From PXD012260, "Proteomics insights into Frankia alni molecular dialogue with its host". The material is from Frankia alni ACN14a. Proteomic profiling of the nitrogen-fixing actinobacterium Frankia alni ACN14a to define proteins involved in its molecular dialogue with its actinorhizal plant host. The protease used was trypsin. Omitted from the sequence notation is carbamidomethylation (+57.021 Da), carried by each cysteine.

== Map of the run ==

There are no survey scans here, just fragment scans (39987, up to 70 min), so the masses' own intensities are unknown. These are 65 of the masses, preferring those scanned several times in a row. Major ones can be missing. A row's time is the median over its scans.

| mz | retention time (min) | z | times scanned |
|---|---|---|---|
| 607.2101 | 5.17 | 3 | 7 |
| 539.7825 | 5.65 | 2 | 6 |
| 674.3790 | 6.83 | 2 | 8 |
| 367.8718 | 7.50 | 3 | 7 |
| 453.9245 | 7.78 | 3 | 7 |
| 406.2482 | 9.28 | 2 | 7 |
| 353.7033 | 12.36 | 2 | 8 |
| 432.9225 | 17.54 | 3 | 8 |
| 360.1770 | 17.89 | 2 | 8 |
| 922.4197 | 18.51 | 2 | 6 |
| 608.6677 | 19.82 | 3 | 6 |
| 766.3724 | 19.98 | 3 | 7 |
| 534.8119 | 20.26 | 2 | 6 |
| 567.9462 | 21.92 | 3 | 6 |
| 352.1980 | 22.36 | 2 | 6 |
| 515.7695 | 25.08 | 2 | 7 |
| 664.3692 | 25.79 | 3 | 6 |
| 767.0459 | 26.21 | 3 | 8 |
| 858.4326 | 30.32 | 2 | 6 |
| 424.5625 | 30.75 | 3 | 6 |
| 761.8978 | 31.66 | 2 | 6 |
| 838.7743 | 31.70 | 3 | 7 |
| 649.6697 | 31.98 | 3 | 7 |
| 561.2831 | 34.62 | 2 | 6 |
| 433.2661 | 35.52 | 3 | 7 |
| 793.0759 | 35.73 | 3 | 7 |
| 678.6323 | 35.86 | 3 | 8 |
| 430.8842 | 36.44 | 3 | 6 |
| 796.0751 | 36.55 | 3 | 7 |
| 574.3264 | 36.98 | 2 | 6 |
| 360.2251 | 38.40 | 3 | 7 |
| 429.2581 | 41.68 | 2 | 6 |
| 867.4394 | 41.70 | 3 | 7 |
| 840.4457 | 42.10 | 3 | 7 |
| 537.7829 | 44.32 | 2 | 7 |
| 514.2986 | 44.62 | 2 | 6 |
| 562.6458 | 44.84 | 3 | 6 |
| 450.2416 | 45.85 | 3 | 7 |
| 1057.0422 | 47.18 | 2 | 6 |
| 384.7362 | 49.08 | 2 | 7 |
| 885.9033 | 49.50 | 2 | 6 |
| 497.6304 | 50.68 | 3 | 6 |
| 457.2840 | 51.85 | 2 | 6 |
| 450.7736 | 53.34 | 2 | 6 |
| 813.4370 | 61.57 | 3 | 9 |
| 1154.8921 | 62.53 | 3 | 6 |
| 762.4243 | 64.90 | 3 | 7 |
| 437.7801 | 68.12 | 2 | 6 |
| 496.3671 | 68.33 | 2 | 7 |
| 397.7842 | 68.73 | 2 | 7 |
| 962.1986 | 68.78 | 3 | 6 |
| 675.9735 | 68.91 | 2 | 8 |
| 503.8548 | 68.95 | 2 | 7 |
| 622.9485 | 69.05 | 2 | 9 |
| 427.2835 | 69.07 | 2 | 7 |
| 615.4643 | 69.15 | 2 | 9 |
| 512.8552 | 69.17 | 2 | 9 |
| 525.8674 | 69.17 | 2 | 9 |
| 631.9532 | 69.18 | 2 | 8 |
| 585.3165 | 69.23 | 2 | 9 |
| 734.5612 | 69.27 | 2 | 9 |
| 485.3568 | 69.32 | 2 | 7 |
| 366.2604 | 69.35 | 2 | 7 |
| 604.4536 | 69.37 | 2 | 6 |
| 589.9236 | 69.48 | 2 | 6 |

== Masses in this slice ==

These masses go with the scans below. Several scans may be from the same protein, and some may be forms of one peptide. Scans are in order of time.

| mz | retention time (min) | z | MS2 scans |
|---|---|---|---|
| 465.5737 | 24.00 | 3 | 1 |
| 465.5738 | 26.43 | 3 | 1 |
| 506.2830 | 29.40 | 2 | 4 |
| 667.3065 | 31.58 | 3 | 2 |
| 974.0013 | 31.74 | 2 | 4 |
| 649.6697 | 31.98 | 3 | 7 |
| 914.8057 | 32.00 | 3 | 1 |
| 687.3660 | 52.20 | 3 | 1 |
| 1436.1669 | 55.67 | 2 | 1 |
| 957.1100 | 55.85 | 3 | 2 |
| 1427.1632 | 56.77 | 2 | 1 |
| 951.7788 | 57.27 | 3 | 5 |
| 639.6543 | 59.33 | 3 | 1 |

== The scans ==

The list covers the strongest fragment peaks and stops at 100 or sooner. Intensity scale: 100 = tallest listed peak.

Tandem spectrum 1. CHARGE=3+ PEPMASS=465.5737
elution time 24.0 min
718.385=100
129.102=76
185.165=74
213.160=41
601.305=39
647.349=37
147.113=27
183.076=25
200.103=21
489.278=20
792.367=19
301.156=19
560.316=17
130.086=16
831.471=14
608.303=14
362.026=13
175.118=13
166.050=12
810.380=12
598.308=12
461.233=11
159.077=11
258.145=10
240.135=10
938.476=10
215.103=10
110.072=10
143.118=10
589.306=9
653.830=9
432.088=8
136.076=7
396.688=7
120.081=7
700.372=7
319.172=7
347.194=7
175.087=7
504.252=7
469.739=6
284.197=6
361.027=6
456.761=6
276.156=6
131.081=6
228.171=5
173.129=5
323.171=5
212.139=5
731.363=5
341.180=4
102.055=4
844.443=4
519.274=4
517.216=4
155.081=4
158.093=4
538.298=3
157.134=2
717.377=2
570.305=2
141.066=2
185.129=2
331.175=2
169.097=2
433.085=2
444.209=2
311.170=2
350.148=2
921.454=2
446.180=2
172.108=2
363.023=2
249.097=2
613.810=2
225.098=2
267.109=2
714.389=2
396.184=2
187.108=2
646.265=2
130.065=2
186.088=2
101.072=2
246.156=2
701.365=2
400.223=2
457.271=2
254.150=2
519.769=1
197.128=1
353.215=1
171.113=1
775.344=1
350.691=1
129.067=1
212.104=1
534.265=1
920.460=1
Peak labels: 147.113: y1 +K; 276.156: y2 +E; 810.380: y6; 938.476: y7 +K; 469.739: y7(2+); 519.274: y8(2+) +V; 598.308: y10(2+) +GT; 200.103: b2 +AQ; 129.102: y1-H2O; 130.086: y1-NH3; 258.145: y2-H2O; 792.367: y6-H2O; 396.688: y6-H2O(2+); 920.460: y7-H2O; 921.454: y7-NH3; 589.306: y10-H2O(2+); 653.830: y11-NH3(2+); 183.076: b2-NH3; 172.108: a2; 101.072: imm Q; 102.055: imm E; 120.081: imm F
Sequence: AQGTVKWFNSEK - 99%
Likely interfering peptide: VLASAGIGSR [z=2] - 175.118: y1; 213.160: b2; 284.197: b3; 319.172: y3; 489.278: y5; 560.316: y6; 647.349: y7; 718.385: y8; 831.471: y9

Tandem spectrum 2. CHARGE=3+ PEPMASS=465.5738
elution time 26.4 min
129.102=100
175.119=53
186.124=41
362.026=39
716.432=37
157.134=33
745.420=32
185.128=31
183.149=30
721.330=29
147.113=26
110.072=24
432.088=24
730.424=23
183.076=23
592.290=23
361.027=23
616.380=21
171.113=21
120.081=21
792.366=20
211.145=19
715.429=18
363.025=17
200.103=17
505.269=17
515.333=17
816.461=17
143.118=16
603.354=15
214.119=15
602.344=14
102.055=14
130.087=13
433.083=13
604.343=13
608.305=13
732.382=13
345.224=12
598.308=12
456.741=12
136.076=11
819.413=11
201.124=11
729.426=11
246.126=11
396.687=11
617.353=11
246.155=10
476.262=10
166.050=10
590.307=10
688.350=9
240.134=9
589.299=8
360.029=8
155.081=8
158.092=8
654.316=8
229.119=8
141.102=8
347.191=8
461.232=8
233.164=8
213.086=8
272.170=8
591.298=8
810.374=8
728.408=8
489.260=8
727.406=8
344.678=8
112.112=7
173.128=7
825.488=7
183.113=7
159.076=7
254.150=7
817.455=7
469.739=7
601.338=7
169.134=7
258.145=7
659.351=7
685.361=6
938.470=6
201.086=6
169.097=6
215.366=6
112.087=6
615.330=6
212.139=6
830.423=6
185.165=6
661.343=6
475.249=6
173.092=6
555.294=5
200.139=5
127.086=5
The same precursor as scan 1, but 2 min later. The peaks in common include scan 1's b2, y1, y6, y7, y7(2+) and y10(2+).
Peak labels: 147.113: y1 +K; 810.374: y6; 938.470: y7 +K; 469.739: y7(2+); 598.308: y10(2+) +GTV; 200.103: b2 +AQ; 129.102: y1-H2O; 130.087: y1-NH3; 258.145: y2-H2O; 173.092: y3-H2O(2+); 792.366: y6-H2O; 396.687: y6-H2O(2+); 461.232: y7-NH3(2+); 589.299: y10-H2O(2+); 183.076: b2-NH3; 102.055: imm E; 120.081: imm F
Sequence: AQGTVKWFNSEK - 90%

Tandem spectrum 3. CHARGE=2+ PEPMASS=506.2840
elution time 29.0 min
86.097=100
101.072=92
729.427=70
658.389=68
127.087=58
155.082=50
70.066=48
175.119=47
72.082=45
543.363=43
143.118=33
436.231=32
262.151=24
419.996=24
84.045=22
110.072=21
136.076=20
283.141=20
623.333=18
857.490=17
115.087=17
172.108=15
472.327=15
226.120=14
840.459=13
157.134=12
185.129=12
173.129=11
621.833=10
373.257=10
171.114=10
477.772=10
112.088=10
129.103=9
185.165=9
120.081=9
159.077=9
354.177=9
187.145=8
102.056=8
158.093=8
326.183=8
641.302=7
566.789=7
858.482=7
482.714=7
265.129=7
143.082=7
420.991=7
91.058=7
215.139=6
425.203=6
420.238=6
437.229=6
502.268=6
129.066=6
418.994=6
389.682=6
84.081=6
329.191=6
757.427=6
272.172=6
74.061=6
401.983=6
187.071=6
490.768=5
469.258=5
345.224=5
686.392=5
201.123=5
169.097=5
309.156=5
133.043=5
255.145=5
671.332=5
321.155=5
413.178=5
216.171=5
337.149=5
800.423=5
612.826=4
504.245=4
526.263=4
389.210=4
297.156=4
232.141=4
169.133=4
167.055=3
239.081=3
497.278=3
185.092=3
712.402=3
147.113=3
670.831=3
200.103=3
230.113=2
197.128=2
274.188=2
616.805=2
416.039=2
Peak labels: 373.257: y3 +RVV; 472.327: y4 +V; 543.363: y5 +A; 658.389: y6 +D; 729.427: y7 +A; 857.490: y8 +Q; 477.772: y9(2+) +P; 155.082: b2 +GP; 283.141: b3 +Q; 354.177: b4 +A; 712.402: y7-NH3; 840.459: y8-NH3; 420.238: y8-H2O(2+); 469.258: y9-NH3(2+); 265.129: b3-H2O; 337.149: b4-NH3; 127.087: a2; 255.145: a3; 326.183: a4; 497.278: p-H2O(2+); 297.156: PQA internal; 70.066: imm P; 72.082: imm V; 84.045: imm Q-NH3; 101.072: imm Q; 112.088: imm R-NH3
Sequence: GPQADAVRVV - 99%

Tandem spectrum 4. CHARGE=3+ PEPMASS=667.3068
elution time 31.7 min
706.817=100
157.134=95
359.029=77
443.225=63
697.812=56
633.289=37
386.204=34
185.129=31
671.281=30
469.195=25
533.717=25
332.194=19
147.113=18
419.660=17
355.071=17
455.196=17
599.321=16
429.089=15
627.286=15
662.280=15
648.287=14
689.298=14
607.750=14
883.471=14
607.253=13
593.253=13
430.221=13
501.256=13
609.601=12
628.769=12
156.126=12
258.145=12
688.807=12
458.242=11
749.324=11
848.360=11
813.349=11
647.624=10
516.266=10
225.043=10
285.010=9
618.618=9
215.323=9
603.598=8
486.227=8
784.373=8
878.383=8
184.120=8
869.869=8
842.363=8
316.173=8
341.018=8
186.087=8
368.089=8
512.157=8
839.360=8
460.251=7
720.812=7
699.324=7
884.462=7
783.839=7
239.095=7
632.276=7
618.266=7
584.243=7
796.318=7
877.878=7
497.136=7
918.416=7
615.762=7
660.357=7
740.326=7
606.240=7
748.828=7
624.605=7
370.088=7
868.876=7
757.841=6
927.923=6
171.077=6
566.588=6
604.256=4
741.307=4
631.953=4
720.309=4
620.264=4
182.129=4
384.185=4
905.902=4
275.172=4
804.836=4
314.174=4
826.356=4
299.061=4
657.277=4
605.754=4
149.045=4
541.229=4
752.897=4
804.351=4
Peak labels: 147.113: y1 +K; 275.172: y2 +Q; 332.194: y3 +G; 460.251: y4 +Q; 752.897: y13(2+); 185.129: b2 +AL; 314.174: b3 +E; 720.309: b12(2+); 258.145: y2-NH3; 443.225: y4-NH3; 386.204: y7-NH3(2+); 826.356: b14-NH3(2+); 157.134: a2
Sequence: ALEEGQRVEFQVTQGQK with an iron(III) ion in place of three protons (+52.911 Da) (unlocalised) - 90%

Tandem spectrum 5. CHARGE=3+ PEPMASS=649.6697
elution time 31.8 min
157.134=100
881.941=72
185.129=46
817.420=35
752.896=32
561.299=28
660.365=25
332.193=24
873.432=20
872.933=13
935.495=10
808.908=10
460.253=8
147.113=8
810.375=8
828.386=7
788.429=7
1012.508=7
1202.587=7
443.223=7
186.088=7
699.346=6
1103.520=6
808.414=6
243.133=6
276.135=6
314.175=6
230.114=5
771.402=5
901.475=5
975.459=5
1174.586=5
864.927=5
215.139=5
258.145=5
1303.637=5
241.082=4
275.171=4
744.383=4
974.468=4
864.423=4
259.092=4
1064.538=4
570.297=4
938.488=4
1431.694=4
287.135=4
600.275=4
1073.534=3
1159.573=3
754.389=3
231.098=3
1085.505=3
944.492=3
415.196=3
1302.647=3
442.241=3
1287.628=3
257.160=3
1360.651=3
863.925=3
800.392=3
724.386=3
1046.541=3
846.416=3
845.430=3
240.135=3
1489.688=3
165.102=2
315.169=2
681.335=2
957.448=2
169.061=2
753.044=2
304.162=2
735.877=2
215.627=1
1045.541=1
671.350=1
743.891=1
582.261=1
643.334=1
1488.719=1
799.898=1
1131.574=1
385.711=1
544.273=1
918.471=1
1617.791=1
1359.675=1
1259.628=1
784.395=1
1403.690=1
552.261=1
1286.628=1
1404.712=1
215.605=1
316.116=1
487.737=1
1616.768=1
Relative to scan 4, the neutral mass is about 52.91 Da lighter. Shared peaks include that scan's b2, b3, y1, y2, y3, y4 and y13(2+).
Peak labels: 147.113: y1 +K; 275.171: y2 +Q; 332.193: y3 +G; 460.253: y4 +Q; 561.299: y5 +T; 660.365: y6 +V; 788.429: y7 +Q; 935.495: y8 +F; 1064.538: y9 +E; 724.386: y12(2+) +QRV; 752.896: y13(2+) +G; 817.420: y14(2+) +E; 881.941: y15(2+) +E; 938.488: y16(2+) +L; 185.129: b2 +AL; 314.175: b3 +E; 784.395: b7; 442.241: b8(2+) +V; 1012.508: b9 +E; 1159.573: b10 +F; 1287.628: b11 +Q; 744.383: b13(2+) +VT; 808.414: b14(2+) +Q; 257.160: y2-H2O; 258.145: y2-NH3; 315.169: y3-NH3; 443.223: y4-NH3; 544.273: y5-NH3; 643.334: y6-NH3; 771.402: y7-NH3; 385.711: y7-H2O(2+); 918.471: y8-NH3; 743.891: y13-H2O(2+); 808.908: y14-NH3(2+); 872.933: y15-H2O(2+); 873.432: y15-NH3(2+); 799.898: b14-NH3(2+); 157.134: a2; 1131.574: a10; 186.088: GQ internal; 215.139: LE-CO internal; 230.114: TQ internal; 231.098: EE-CO internal; 241.082: EE-H2O internal; 243.133: LE internal; 259.092: EE internal; 276.135: FQ internal; 287.135: TQG internal; 316.116: EEG internal; 415.196: TQGQ internal
Sequence: ALEEGQRVEFQVTQGQK - 99%

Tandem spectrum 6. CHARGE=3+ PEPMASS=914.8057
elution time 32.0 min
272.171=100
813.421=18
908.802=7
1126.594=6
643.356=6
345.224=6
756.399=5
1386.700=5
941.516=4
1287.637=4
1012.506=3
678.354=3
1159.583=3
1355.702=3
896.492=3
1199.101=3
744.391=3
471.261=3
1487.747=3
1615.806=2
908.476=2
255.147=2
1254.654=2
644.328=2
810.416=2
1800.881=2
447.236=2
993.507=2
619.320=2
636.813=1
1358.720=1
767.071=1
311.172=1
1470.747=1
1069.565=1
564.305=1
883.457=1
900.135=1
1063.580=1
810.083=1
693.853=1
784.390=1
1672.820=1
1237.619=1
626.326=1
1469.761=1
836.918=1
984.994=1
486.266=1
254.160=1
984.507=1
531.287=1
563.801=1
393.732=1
Peak labels: 345.224: y3 +AVR; 531.287: y5 +AD; 756.399: y7 +PQ; 813.421: y8 +G; 941.516: y9 +K; 471.261: y9(2+); 1069.565: y10 +Q; 1126.594: y11 +G; 563.801: y11(2+); 1254.654: y12 +Q; 1355.702: y13 +T; 678.354: y13(2+); 810.083: y22(3+); 784.390: b7; 883.457: b8 +V; 1012.506: b9 +E; 1159.583: b10 +F; 1287.637: b11 +Q; 1386.700: b12 +V; 693.853: b12(2+); 1487.747: b13 +T; 1615.806: b14 +Q; 1672.820: b15 +G; 836.918: b15(2+); 1800.881: b16 +Q; 993.507: b18(2+) +KG; 1199.101: b22(2+); 1237.619: y12-NH3; 619.320: y12-NH3(2+); 984.507: b18-H2O(2+); 984.994: b18-NH3(2+); 908.802: p-NH3(3+); 564.305: y11(2+) 13C; 810.416: y22(3+) 13C
Sequence: ALEEGQRVEFQVTQGQKGPQADAVR selected as M+1 - 99%

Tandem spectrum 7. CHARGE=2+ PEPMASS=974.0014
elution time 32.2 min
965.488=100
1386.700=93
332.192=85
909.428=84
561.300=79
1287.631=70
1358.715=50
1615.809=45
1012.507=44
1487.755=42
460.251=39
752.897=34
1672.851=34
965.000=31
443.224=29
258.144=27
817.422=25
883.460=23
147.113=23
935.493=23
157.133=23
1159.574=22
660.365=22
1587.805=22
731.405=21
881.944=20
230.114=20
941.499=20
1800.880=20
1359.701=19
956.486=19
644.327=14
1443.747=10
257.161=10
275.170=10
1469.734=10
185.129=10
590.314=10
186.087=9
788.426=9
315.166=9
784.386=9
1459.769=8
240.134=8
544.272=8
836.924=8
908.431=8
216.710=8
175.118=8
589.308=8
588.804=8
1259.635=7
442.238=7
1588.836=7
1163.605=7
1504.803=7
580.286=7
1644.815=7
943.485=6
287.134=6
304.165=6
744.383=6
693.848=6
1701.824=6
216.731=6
The same neutral mass as scan 5, at another charge and at about the same time. Recurring here: that scan's y4, y5, y6, y7, y8, y13(2+), y14(2+) and y15(2+).
Peak labels: 147.113: y1 +K; 275.170: y2 +Q; 332.192: y3 +G; 460.251: y4 +Q; 561.300: y5 +T; 660.365: y6 +V; 788.426: y7 +Q; 935.493: y8 +F; 1163.605: y10 +VE; 1504.803: y13 +GQR; 752.897: y13(2+); 817.422: y14(2+) +E; 881.944: y15(2+) +E; 185.129: b2 +AL; 784.386: b7; 883.460: b8 +V; 442.238: b8(2+); 1012.507: b9 +E; 1159.574: b10 +F; 580.286: b10(2+); 1287.631: b11 +Q; 644.327: b11(2+); 1386.700: b12 +V; 693.848: b12(2+); 1487.755: b13 +T; 744.383: b13(2+); 1615.809: b14 +Q; 1672.851: b15 +G; 836.924: b15(2+); 1800.880: b16 +Q; 257.161: y2-H2O; 258.144: y2-NH3; 315.166: y3-NH3; 443.224: y4-NH3; 544.272: y5-NH3; 1469.734: b13-H2O; 157.133: a2; 1259.635: a11; 1358.715: a12; 1587.805: a14; 965.000: p-H2O(2+); 965.488: p-NH3(2+); 186.087: GQ internal; 230.114: TQ internal; 287.134: TQG internal
Sequence: ALEEGQRVEFQVTQGQK - 99%

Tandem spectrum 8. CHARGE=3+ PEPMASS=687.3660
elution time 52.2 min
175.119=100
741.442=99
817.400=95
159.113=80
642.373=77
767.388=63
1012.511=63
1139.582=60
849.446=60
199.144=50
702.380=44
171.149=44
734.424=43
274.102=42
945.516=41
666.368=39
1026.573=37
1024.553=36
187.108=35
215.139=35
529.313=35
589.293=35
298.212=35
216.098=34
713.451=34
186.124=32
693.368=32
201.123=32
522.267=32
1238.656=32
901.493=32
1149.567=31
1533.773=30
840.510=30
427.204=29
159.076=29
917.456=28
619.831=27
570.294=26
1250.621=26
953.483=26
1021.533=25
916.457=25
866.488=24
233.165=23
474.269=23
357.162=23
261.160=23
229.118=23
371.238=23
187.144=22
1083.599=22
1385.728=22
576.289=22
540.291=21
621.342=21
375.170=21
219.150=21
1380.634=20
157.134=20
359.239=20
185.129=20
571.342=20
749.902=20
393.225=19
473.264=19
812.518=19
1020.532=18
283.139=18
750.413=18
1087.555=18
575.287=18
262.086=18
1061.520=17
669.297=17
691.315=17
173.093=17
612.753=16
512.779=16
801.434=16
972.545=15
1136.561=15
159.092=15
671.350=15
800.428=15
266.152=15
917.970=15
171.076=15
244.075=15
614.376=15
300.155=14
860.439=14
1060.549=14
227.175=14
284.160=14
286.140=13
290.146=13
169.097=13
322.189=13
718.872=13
Peak labels: 175.119: y1 +R; 371.238: y3 +PV; 186.124: y3(2+); 529.313: y5 +GT; 666.368: y6 +H; 866.488: y8 +SL; 1024.553: y10 +GT; 512.779: y10(2+); 1139.582: y11 +D; 570.294: y11(2+); 1238.656: y12 +V; 619.831: y12(2+); 1385.728: y13 +F; 693.368: y13(2+); 749.902: y14(2+) +L; 187.108: b2 +SV; 849.446: y8-NH3; 169.097: b2-H2O; 159.113: a2; 274.102: DGT internal; 357.162: CTL-H2O internal; 375.170: CTL internal
Sequence: SVCTLLFVDGTSLHGTPVR selected as M+1 - 90%

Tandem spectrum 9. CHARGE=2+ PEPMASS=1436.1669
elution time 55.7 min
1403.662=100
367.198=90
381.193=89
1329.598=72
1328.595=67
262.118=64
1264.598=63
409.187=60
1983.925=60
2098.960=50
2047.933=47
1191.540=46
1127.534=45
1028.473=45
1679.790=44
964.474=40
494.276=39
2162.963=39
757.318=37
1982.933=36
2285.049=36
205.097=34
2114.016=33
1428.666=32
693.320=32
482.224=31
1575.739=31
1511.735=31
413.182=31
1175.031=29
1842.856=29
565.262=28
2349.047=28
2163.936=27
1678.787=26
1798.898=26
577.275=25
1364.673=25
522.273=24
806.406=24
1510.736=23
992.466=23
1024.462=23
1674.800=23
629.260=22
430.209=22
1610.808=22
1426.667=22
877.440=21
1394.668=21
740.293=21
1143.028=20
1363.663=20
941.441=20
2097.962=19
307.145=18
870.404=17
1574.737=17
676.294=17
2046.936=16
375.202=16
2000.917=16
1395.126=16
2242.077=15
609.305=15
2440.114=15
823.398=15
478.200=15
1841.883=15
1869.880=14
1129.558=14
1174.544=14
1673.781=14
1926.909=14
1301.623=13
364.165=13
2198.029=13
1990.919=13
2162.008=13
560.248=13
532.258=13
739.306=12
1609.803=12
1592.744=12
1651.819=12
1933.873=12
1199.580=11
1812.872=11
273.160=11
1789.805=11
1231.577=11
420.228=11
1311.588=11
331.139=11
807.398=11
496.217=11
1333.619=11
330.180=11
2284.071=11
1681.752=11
Peak labels: 367.198: y3 +GYK; 482.224: y4 +D; 629.260: y5 +M[+15.9949]; 757.318: y6 +Q; 870.404: y7 +I; 941.441: y8 +A; 1028.473: y9 +S; 1191.540: y10 +Y; 1328.595: y11 +H; 1574.737: y13 +FV; 2046.936: y19; 205.097: b2 +GF; 262.118: b3 +G; 409.187: b4 +F; 522.273: b5 +I; 609.305: b6 +S; 823.398: b8 +VD; 1678.787: b17; 565.262: y5-CH4SO; 693.320: y6-CH4SO; 739.306: y6-H2O; 740.293: y6-NH3; 806.406: y7-CH4SO; 877.440: y8-CH4SO; 964.474: y9-CH4SO; 1127.534: y10-CH4SO; 1264.598: y11-CH4SO; 1363.663: y12-CH4SO; 1510.736: y13-CH4SO; 1609.803: y14-CH4SO; 1982.933: y19-CH4SO; 2097.962: y20-CH4SO; 381.193: a4; 494.276: a5; 1329.598: y11 13C; 1364.673: y12-CH4SO 13C; 1511.735: y13-CH4SO 13C; 1575.739: y13 13C; 1610.808: y14-CH4SO 13C; 1679.790: b17 13C; 1983.925: y19-CH4SO 13C; 2047.933: y19 13C; 2098.960: y20-CH4SO 13C
Sequence: GFGFISVDGGGSDVFVHYSAIQM[+15.9949]DGYK selected as M+2 - 99%

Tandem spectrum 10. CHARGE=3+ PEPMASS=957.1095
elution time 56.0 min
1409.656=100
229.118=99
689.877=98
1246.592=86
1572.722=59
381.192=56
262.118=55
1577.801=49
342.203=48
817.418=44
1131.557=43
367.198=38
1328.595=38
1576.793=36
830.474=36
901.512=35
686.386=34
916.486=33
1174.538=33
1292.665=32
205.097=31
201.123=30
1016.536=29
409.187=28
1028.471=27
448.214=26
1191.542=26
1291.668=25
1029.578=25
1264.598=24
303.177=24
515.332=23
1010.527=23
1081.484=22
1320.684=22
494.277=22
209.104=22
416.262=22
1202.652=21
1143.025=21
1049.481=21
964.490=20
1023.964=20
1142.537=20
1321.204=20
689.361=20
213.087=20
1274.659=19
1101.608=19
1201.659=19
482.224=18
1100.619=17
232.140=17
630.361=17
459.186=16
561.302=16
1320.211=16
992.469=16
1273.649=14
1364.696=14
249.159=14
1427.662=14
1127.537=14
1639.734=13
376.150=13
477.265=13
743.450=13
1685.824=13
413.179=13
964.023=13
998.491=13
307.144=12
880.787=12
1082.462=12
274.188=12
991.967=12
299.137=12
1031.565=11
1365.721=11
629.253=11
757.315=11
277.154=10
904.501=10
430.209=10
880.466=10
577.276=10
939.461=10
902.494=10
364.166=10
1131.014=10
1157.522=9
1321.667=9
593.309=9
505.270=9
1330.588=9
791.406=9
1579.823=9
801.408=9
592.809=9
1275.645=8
Peak labels: 367.198: y3 +GYK; 482.224: y4 +D; 757.315: y6 +QM[+15.9949]; 1028.471: y9 +SAI; 1191.542: y10 +Y; 1328.595: y11 +H; 1427.662: y12 +V; 1023.964: y19(2+); 1131.014: y21(2+) +VD; 1174.538: y22(2+) +S; 205.097: b2 +GF; 262.118: b3 +G; 409.187: b4 +F; 1127.537: y10-CH4SO; 1264.598: y11-CH4SO; 1409.656: y12-H2O; 991.967: y19-CH4SO(2+); 381.192: a4; 992.469: y19-CH4SO(2+) 13C
Sequence: GFGFISVDGGGSDVFVHYSAIQM[+15.9949]DGYK - 99%
Likely interfering peptide: VEIYYDDDASLDVLAGR [z=2] - 229.118: b2; 232.140: y2; 303.177: y3; 342.203: b3; 416.262: y4; 515.332: y5; 630.361: y6; 830.474: y8; 901.512: y9; 1016.536: y10; 1131.557: y11; 1246.592: y12; 1572.722: y14

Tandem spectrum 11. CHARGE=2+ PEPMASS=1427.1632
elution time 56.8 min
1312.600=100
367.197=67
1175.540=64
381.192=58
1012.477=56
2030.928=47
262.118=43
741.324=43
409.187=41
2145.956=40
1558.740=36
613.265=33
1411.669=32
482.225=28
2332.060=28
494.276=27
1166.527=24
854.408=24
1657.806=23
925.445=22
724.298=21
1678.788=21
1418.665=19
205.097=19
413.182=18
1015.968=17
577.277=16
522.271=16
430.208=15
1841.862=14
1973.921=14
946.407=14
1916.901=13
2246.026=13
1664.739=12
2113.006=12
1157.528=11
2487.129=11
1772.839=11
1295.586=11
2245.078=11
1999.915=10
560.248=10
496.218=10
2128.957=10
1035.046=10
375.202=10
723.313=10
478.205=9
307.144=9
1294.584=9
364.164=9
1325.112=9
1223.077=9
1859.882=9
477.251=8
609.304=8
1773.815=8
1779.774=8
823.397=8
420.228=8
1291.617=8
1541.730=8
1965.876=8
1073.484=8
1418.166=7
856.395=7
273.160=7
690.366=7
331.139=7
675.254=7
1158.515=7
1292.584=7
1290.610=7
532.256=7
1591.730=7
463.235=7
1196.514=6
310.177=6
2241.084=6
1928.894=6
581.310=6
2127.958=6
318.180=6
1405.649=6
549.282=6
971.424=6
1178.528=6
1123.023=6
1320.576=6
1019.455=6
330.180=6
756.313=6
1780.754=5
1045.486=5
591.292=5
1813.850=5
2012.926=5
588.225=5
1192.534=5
Against scan 10, this peptide measures about 15.99 Da lighter. Recurring here: that scan's b2, b3, b4, y3 and y4. Shifted by that mass: that scan's y6 to 741.324, y9 to 1012.477, y10 to 1175.540, y11 to 1312.600, y12 to 1411.669.
Peak labels: 310.177: y2 +YK; 367.197: y3 +G; 482.225: y4 +D; 613.265: y5 +M; 741.324: y6 +Q; 854.408: y7 +I; 925.445: y8 +A; 1012.477: y9 +S; 1175.540: y10 +Y; 1312.600: y11 +H; 1411.669: y12 +V; 1558.740: y13 +F; 1657.806: y14 +V; 1772.839: y15 +D; 1916.901: y17 +GS; 1973.921: y18 +G; 2030.928: y19 +G; 1015.968: y19(2+); 2145.956: y20 +D; 1073.484: y20(2+); 1123.023: y21(2+) +V; 2332.060: y22 +S; 1166.527: y22(2+); 1223.077: y23(2+) +I; 1325.112: y25(2+) +GF; 205.097: b2 +GF; 262.118: b3 +G; 409.187: b4 +F; 522.271: b5 +I; 609.304: b6 +S; 823.397: b8 +VD; 1196.514: b13; 1295.586: b14 +V; 1541.730: b16 +FV; 1678.788: b17 +H; 1841.862: b18 +Y; 1928.894: b19 +S; 1999.915: b20 +A; 2113.006: b21 +I; 2487.129: b24 +QMD; 723.313: y6-H2O; 724.298: y6-NH3; 1157.528: y10-H2O; 1158.515: y10-NH3; 1294.584: y11-H2O; 2012.926: y19-H2O; 2127.958: y20-H2O; 591.292: b6-H2O; 690.366: b7-H2O; 381.192: a4; 494.276: a5; 581.310: a6; 1813.850: a18; 1418.166: p-H2O(2+); 318.180: GFI internal; 1418.665: p-H2O(2+) 13C; 2128.957: y20-H2O 13C
Sequence: GFGFISVDGGGSDVFVHYSAIQMDGYK - 99%

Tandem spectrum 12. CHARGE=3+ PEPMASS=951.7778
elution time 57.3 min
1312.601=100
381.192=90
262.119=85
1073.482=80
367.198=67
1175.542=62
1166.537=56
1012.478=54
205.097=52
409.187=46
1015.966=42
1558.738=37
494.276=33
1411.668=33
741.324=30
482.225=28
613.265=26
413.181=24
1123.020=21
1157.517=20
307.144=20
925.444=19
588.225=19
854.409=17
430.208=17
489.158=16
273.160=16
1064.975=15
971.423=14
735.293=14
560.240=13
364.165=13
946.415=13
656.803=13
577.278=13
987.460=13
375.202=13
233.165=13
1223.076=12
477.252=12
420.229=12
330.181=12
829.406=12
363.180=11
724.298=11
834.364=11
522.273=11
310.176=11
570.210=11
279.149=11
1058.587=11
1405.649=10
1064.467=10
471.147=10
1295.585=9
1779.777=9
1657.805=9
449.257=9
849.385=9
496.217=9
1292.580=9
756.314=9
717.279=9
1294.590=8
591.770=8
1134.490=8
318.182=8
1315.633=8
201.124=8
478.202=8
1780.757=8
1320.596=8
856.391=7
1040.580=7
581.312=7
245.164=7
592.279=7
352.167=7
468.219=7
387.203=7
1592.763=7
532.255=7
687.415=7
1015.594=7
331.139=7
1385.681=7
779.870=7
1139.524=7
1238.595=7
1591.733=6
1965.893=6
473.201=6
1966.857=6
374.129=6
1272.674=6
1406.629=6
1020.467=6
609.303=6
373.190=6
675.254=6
Same neutral mass as scan 11, at another charge. The peaks in common include that scan's y12, y13, y14, y19(2+), y20(2+), y21(2+), y22(2+) and y23(2+).
Peak labels: 310.176: y2 +YK; 367.198: y3 +G; 482.225: y4 +D; 613.265: y5 +M; 741.324: y6 +Q; 854.409: y7 +I; 925.444: y8 +A; 1012.478: y9 +S; 1175.542: y10 +Y; 1312.601: y11 +H; 656.803: y11(2+); 1411.668: y12 +V; 1558.738: y13 +F; 779.870: y13(2+); 1657.805: y14 +V; 829.406: y14(2+); 987.460: y18(2+); 1015.966: y19(2+) +G; 1073.482: y20(2+) +D; 1123.020: y21(2+) +V; 1166.537: y22(2+) +S; 1223.076: y23(2+) +I; 205.097: b2 +GF; 262.119: b3 +G; 409.187: b4 +F; 522.273: b5 +I; 609.303: b6 +S; 1295.585: b14; 724.298: y6-NH3; 1294.590: y11-H2O; 1064.467: y20-H2O(2+); 1064.975: y20-NH3(2+); 381.192: a4; 494.276: a5; 581.312: a6; 201.124: IS internal; 318.182: GFI internal; 352.167: FGF internal; 373.190: IQM internal
Sequence: GFGFISVDGGGSDVFVHYSAIQMDGYK - 99%

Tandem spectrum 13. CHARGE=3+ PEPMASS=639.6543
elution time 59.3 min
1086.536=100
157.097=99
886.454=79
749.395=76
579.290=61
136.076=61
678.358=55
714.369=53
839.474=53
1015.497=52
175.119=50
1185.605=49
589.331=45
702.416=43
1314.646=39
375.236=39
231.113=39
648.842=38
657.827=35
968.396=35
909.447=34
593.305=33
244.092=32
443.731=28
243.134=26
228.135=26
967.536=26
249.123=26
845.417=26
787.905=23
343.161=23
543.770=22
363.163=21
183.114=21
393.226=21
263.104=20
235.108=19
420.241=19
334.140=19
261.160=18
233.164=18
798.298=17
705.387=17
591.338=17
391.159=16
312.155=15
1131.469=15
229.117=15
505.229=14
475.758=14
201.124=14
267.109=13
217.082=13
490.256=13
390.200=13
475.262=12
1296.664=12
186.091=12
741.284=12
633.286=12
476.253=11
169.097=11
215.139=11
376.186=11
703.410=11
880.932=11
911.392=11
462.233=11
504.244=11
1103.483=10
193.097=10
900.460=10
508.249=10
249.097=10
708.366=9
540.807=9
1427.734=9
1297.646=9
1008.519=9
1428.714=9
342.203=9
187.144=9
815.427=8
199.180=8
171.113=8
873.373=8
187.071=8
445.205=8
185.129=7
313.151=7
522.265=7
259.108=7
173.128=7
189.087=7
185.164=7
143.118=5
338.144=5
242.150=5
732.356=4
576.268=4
Peak labels: 175.119: y1 +R; 393.226: y3 +FA; 522.265: y4 +E; 579.290: y5 +G; 678.358: y6 +V; 749.395: y7 +A; 886.454: y8 +H; 443.731: y8(2+); 1015.497: y9 +E; 508.249: y9(2+); 1086.536: y10 +A; 543.770: y10(2+); 1185.605: y11 +V; 593.305: y11(2+); 1314.646: y12 +E; 657.827: y12(2+); 1427.734: y13 +L; 714.369: y13(2+); 787.905: y14(2+) +F; 845.417: y15(2+) +D; 880.932: y16(2+) +A; 909.447: y17(2+) +G; 157.097: b2 +VG; 228.135: b3 +A; 343.161: b4 +D; 732.356: b7 +FLE; 143.118: VA-CO internal; 171.113: VA internal; 187.071: AD internal; 201.124: EV-CO internal; 215.139: LE-CO internal; 229.117: EV internal; 233.164: FL-CO internal; 235.108: DF-CO internal; 243.134: LE internal; 244.092: GAD internal; 249.097: EH-H2O internal; 261.160: FL internal; 263.104: DF internal; 267.109: EH internal; 334.140: ADF internal; 338.144: AEH internal; 342.203: LEV internal; 376.186: DFL internal; 390.200: FLE internal; 391.159: GADF internal; 505.229: DFLE internal
Sequence: VGADFLEVAEHAVGEFAR - 99%

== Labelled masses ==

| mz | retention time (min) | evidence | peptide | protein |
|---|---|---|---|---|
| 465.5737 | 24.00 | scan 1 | AQGTVKWFNSEK | cspD |
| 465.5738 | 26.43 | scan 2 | AQGTVKWFNSEK | cspD |
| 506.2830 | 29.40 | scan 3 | GPQADAVRVV | cspD |
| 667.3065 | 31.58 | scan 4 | ALEEGQRVEFQVTQGQK + an iron(III) ion in place of three protons (+52.911 Da) (site open) | cspD |
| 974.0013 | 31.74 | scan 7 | ALEEGQRVEFQVTQGQK | cspD |
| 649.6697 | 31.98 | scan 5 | ALEEGQRVEFQVTQGQK | cspD |
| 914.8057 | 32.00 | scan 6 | ALEEGQRVEFQVTQGQKGPQADAVR selected as M+1 | cspD |
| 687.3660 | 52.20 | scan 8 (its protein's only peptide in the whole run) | SVCTLLFVDGTSLHGTPVR selected as M+1 | Uncharacterized protein (Q0RR52) (rests on one peptide) |
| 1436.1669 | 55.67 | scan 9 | GFGFISVDGGGSDVFVHYSAIQM[+15.9949]DGYK selected as M+2 | cspD |
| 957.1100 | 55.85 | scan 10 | GFGFISVDGGGSDVFVHYSAIQM[+15.9949]DGYK | cspD |
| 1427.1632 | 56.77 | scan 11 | GFGFISVDGGGSDVFVHYSAIQMDGYK | cspD |
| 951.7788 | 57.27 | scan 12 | GFGFISVDGGGSDVFVHYSAIQMDGYK | cspD |
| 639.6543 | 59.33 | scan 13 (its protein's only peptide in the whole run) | VGADFLEVAEHAVGEFAR | Uncharacterized protein (Q0RR52) (rests on one peptide) |

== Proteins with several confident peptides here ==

- Scans 1, 2, 3, 4, 5, 6, 7, 9, 10, 11 and 12: 5 peptides of Cold-shock protein nucleic acid-binding domain (cspD, Q0RT26). These scans cover residues 2-67 of its 67 residues.
- Scans 8 and 13: 2 peptides of Uncharacterized protein (FRAAL1309, Q0RR52). These scans cover residues 131-167 of its 189 residues.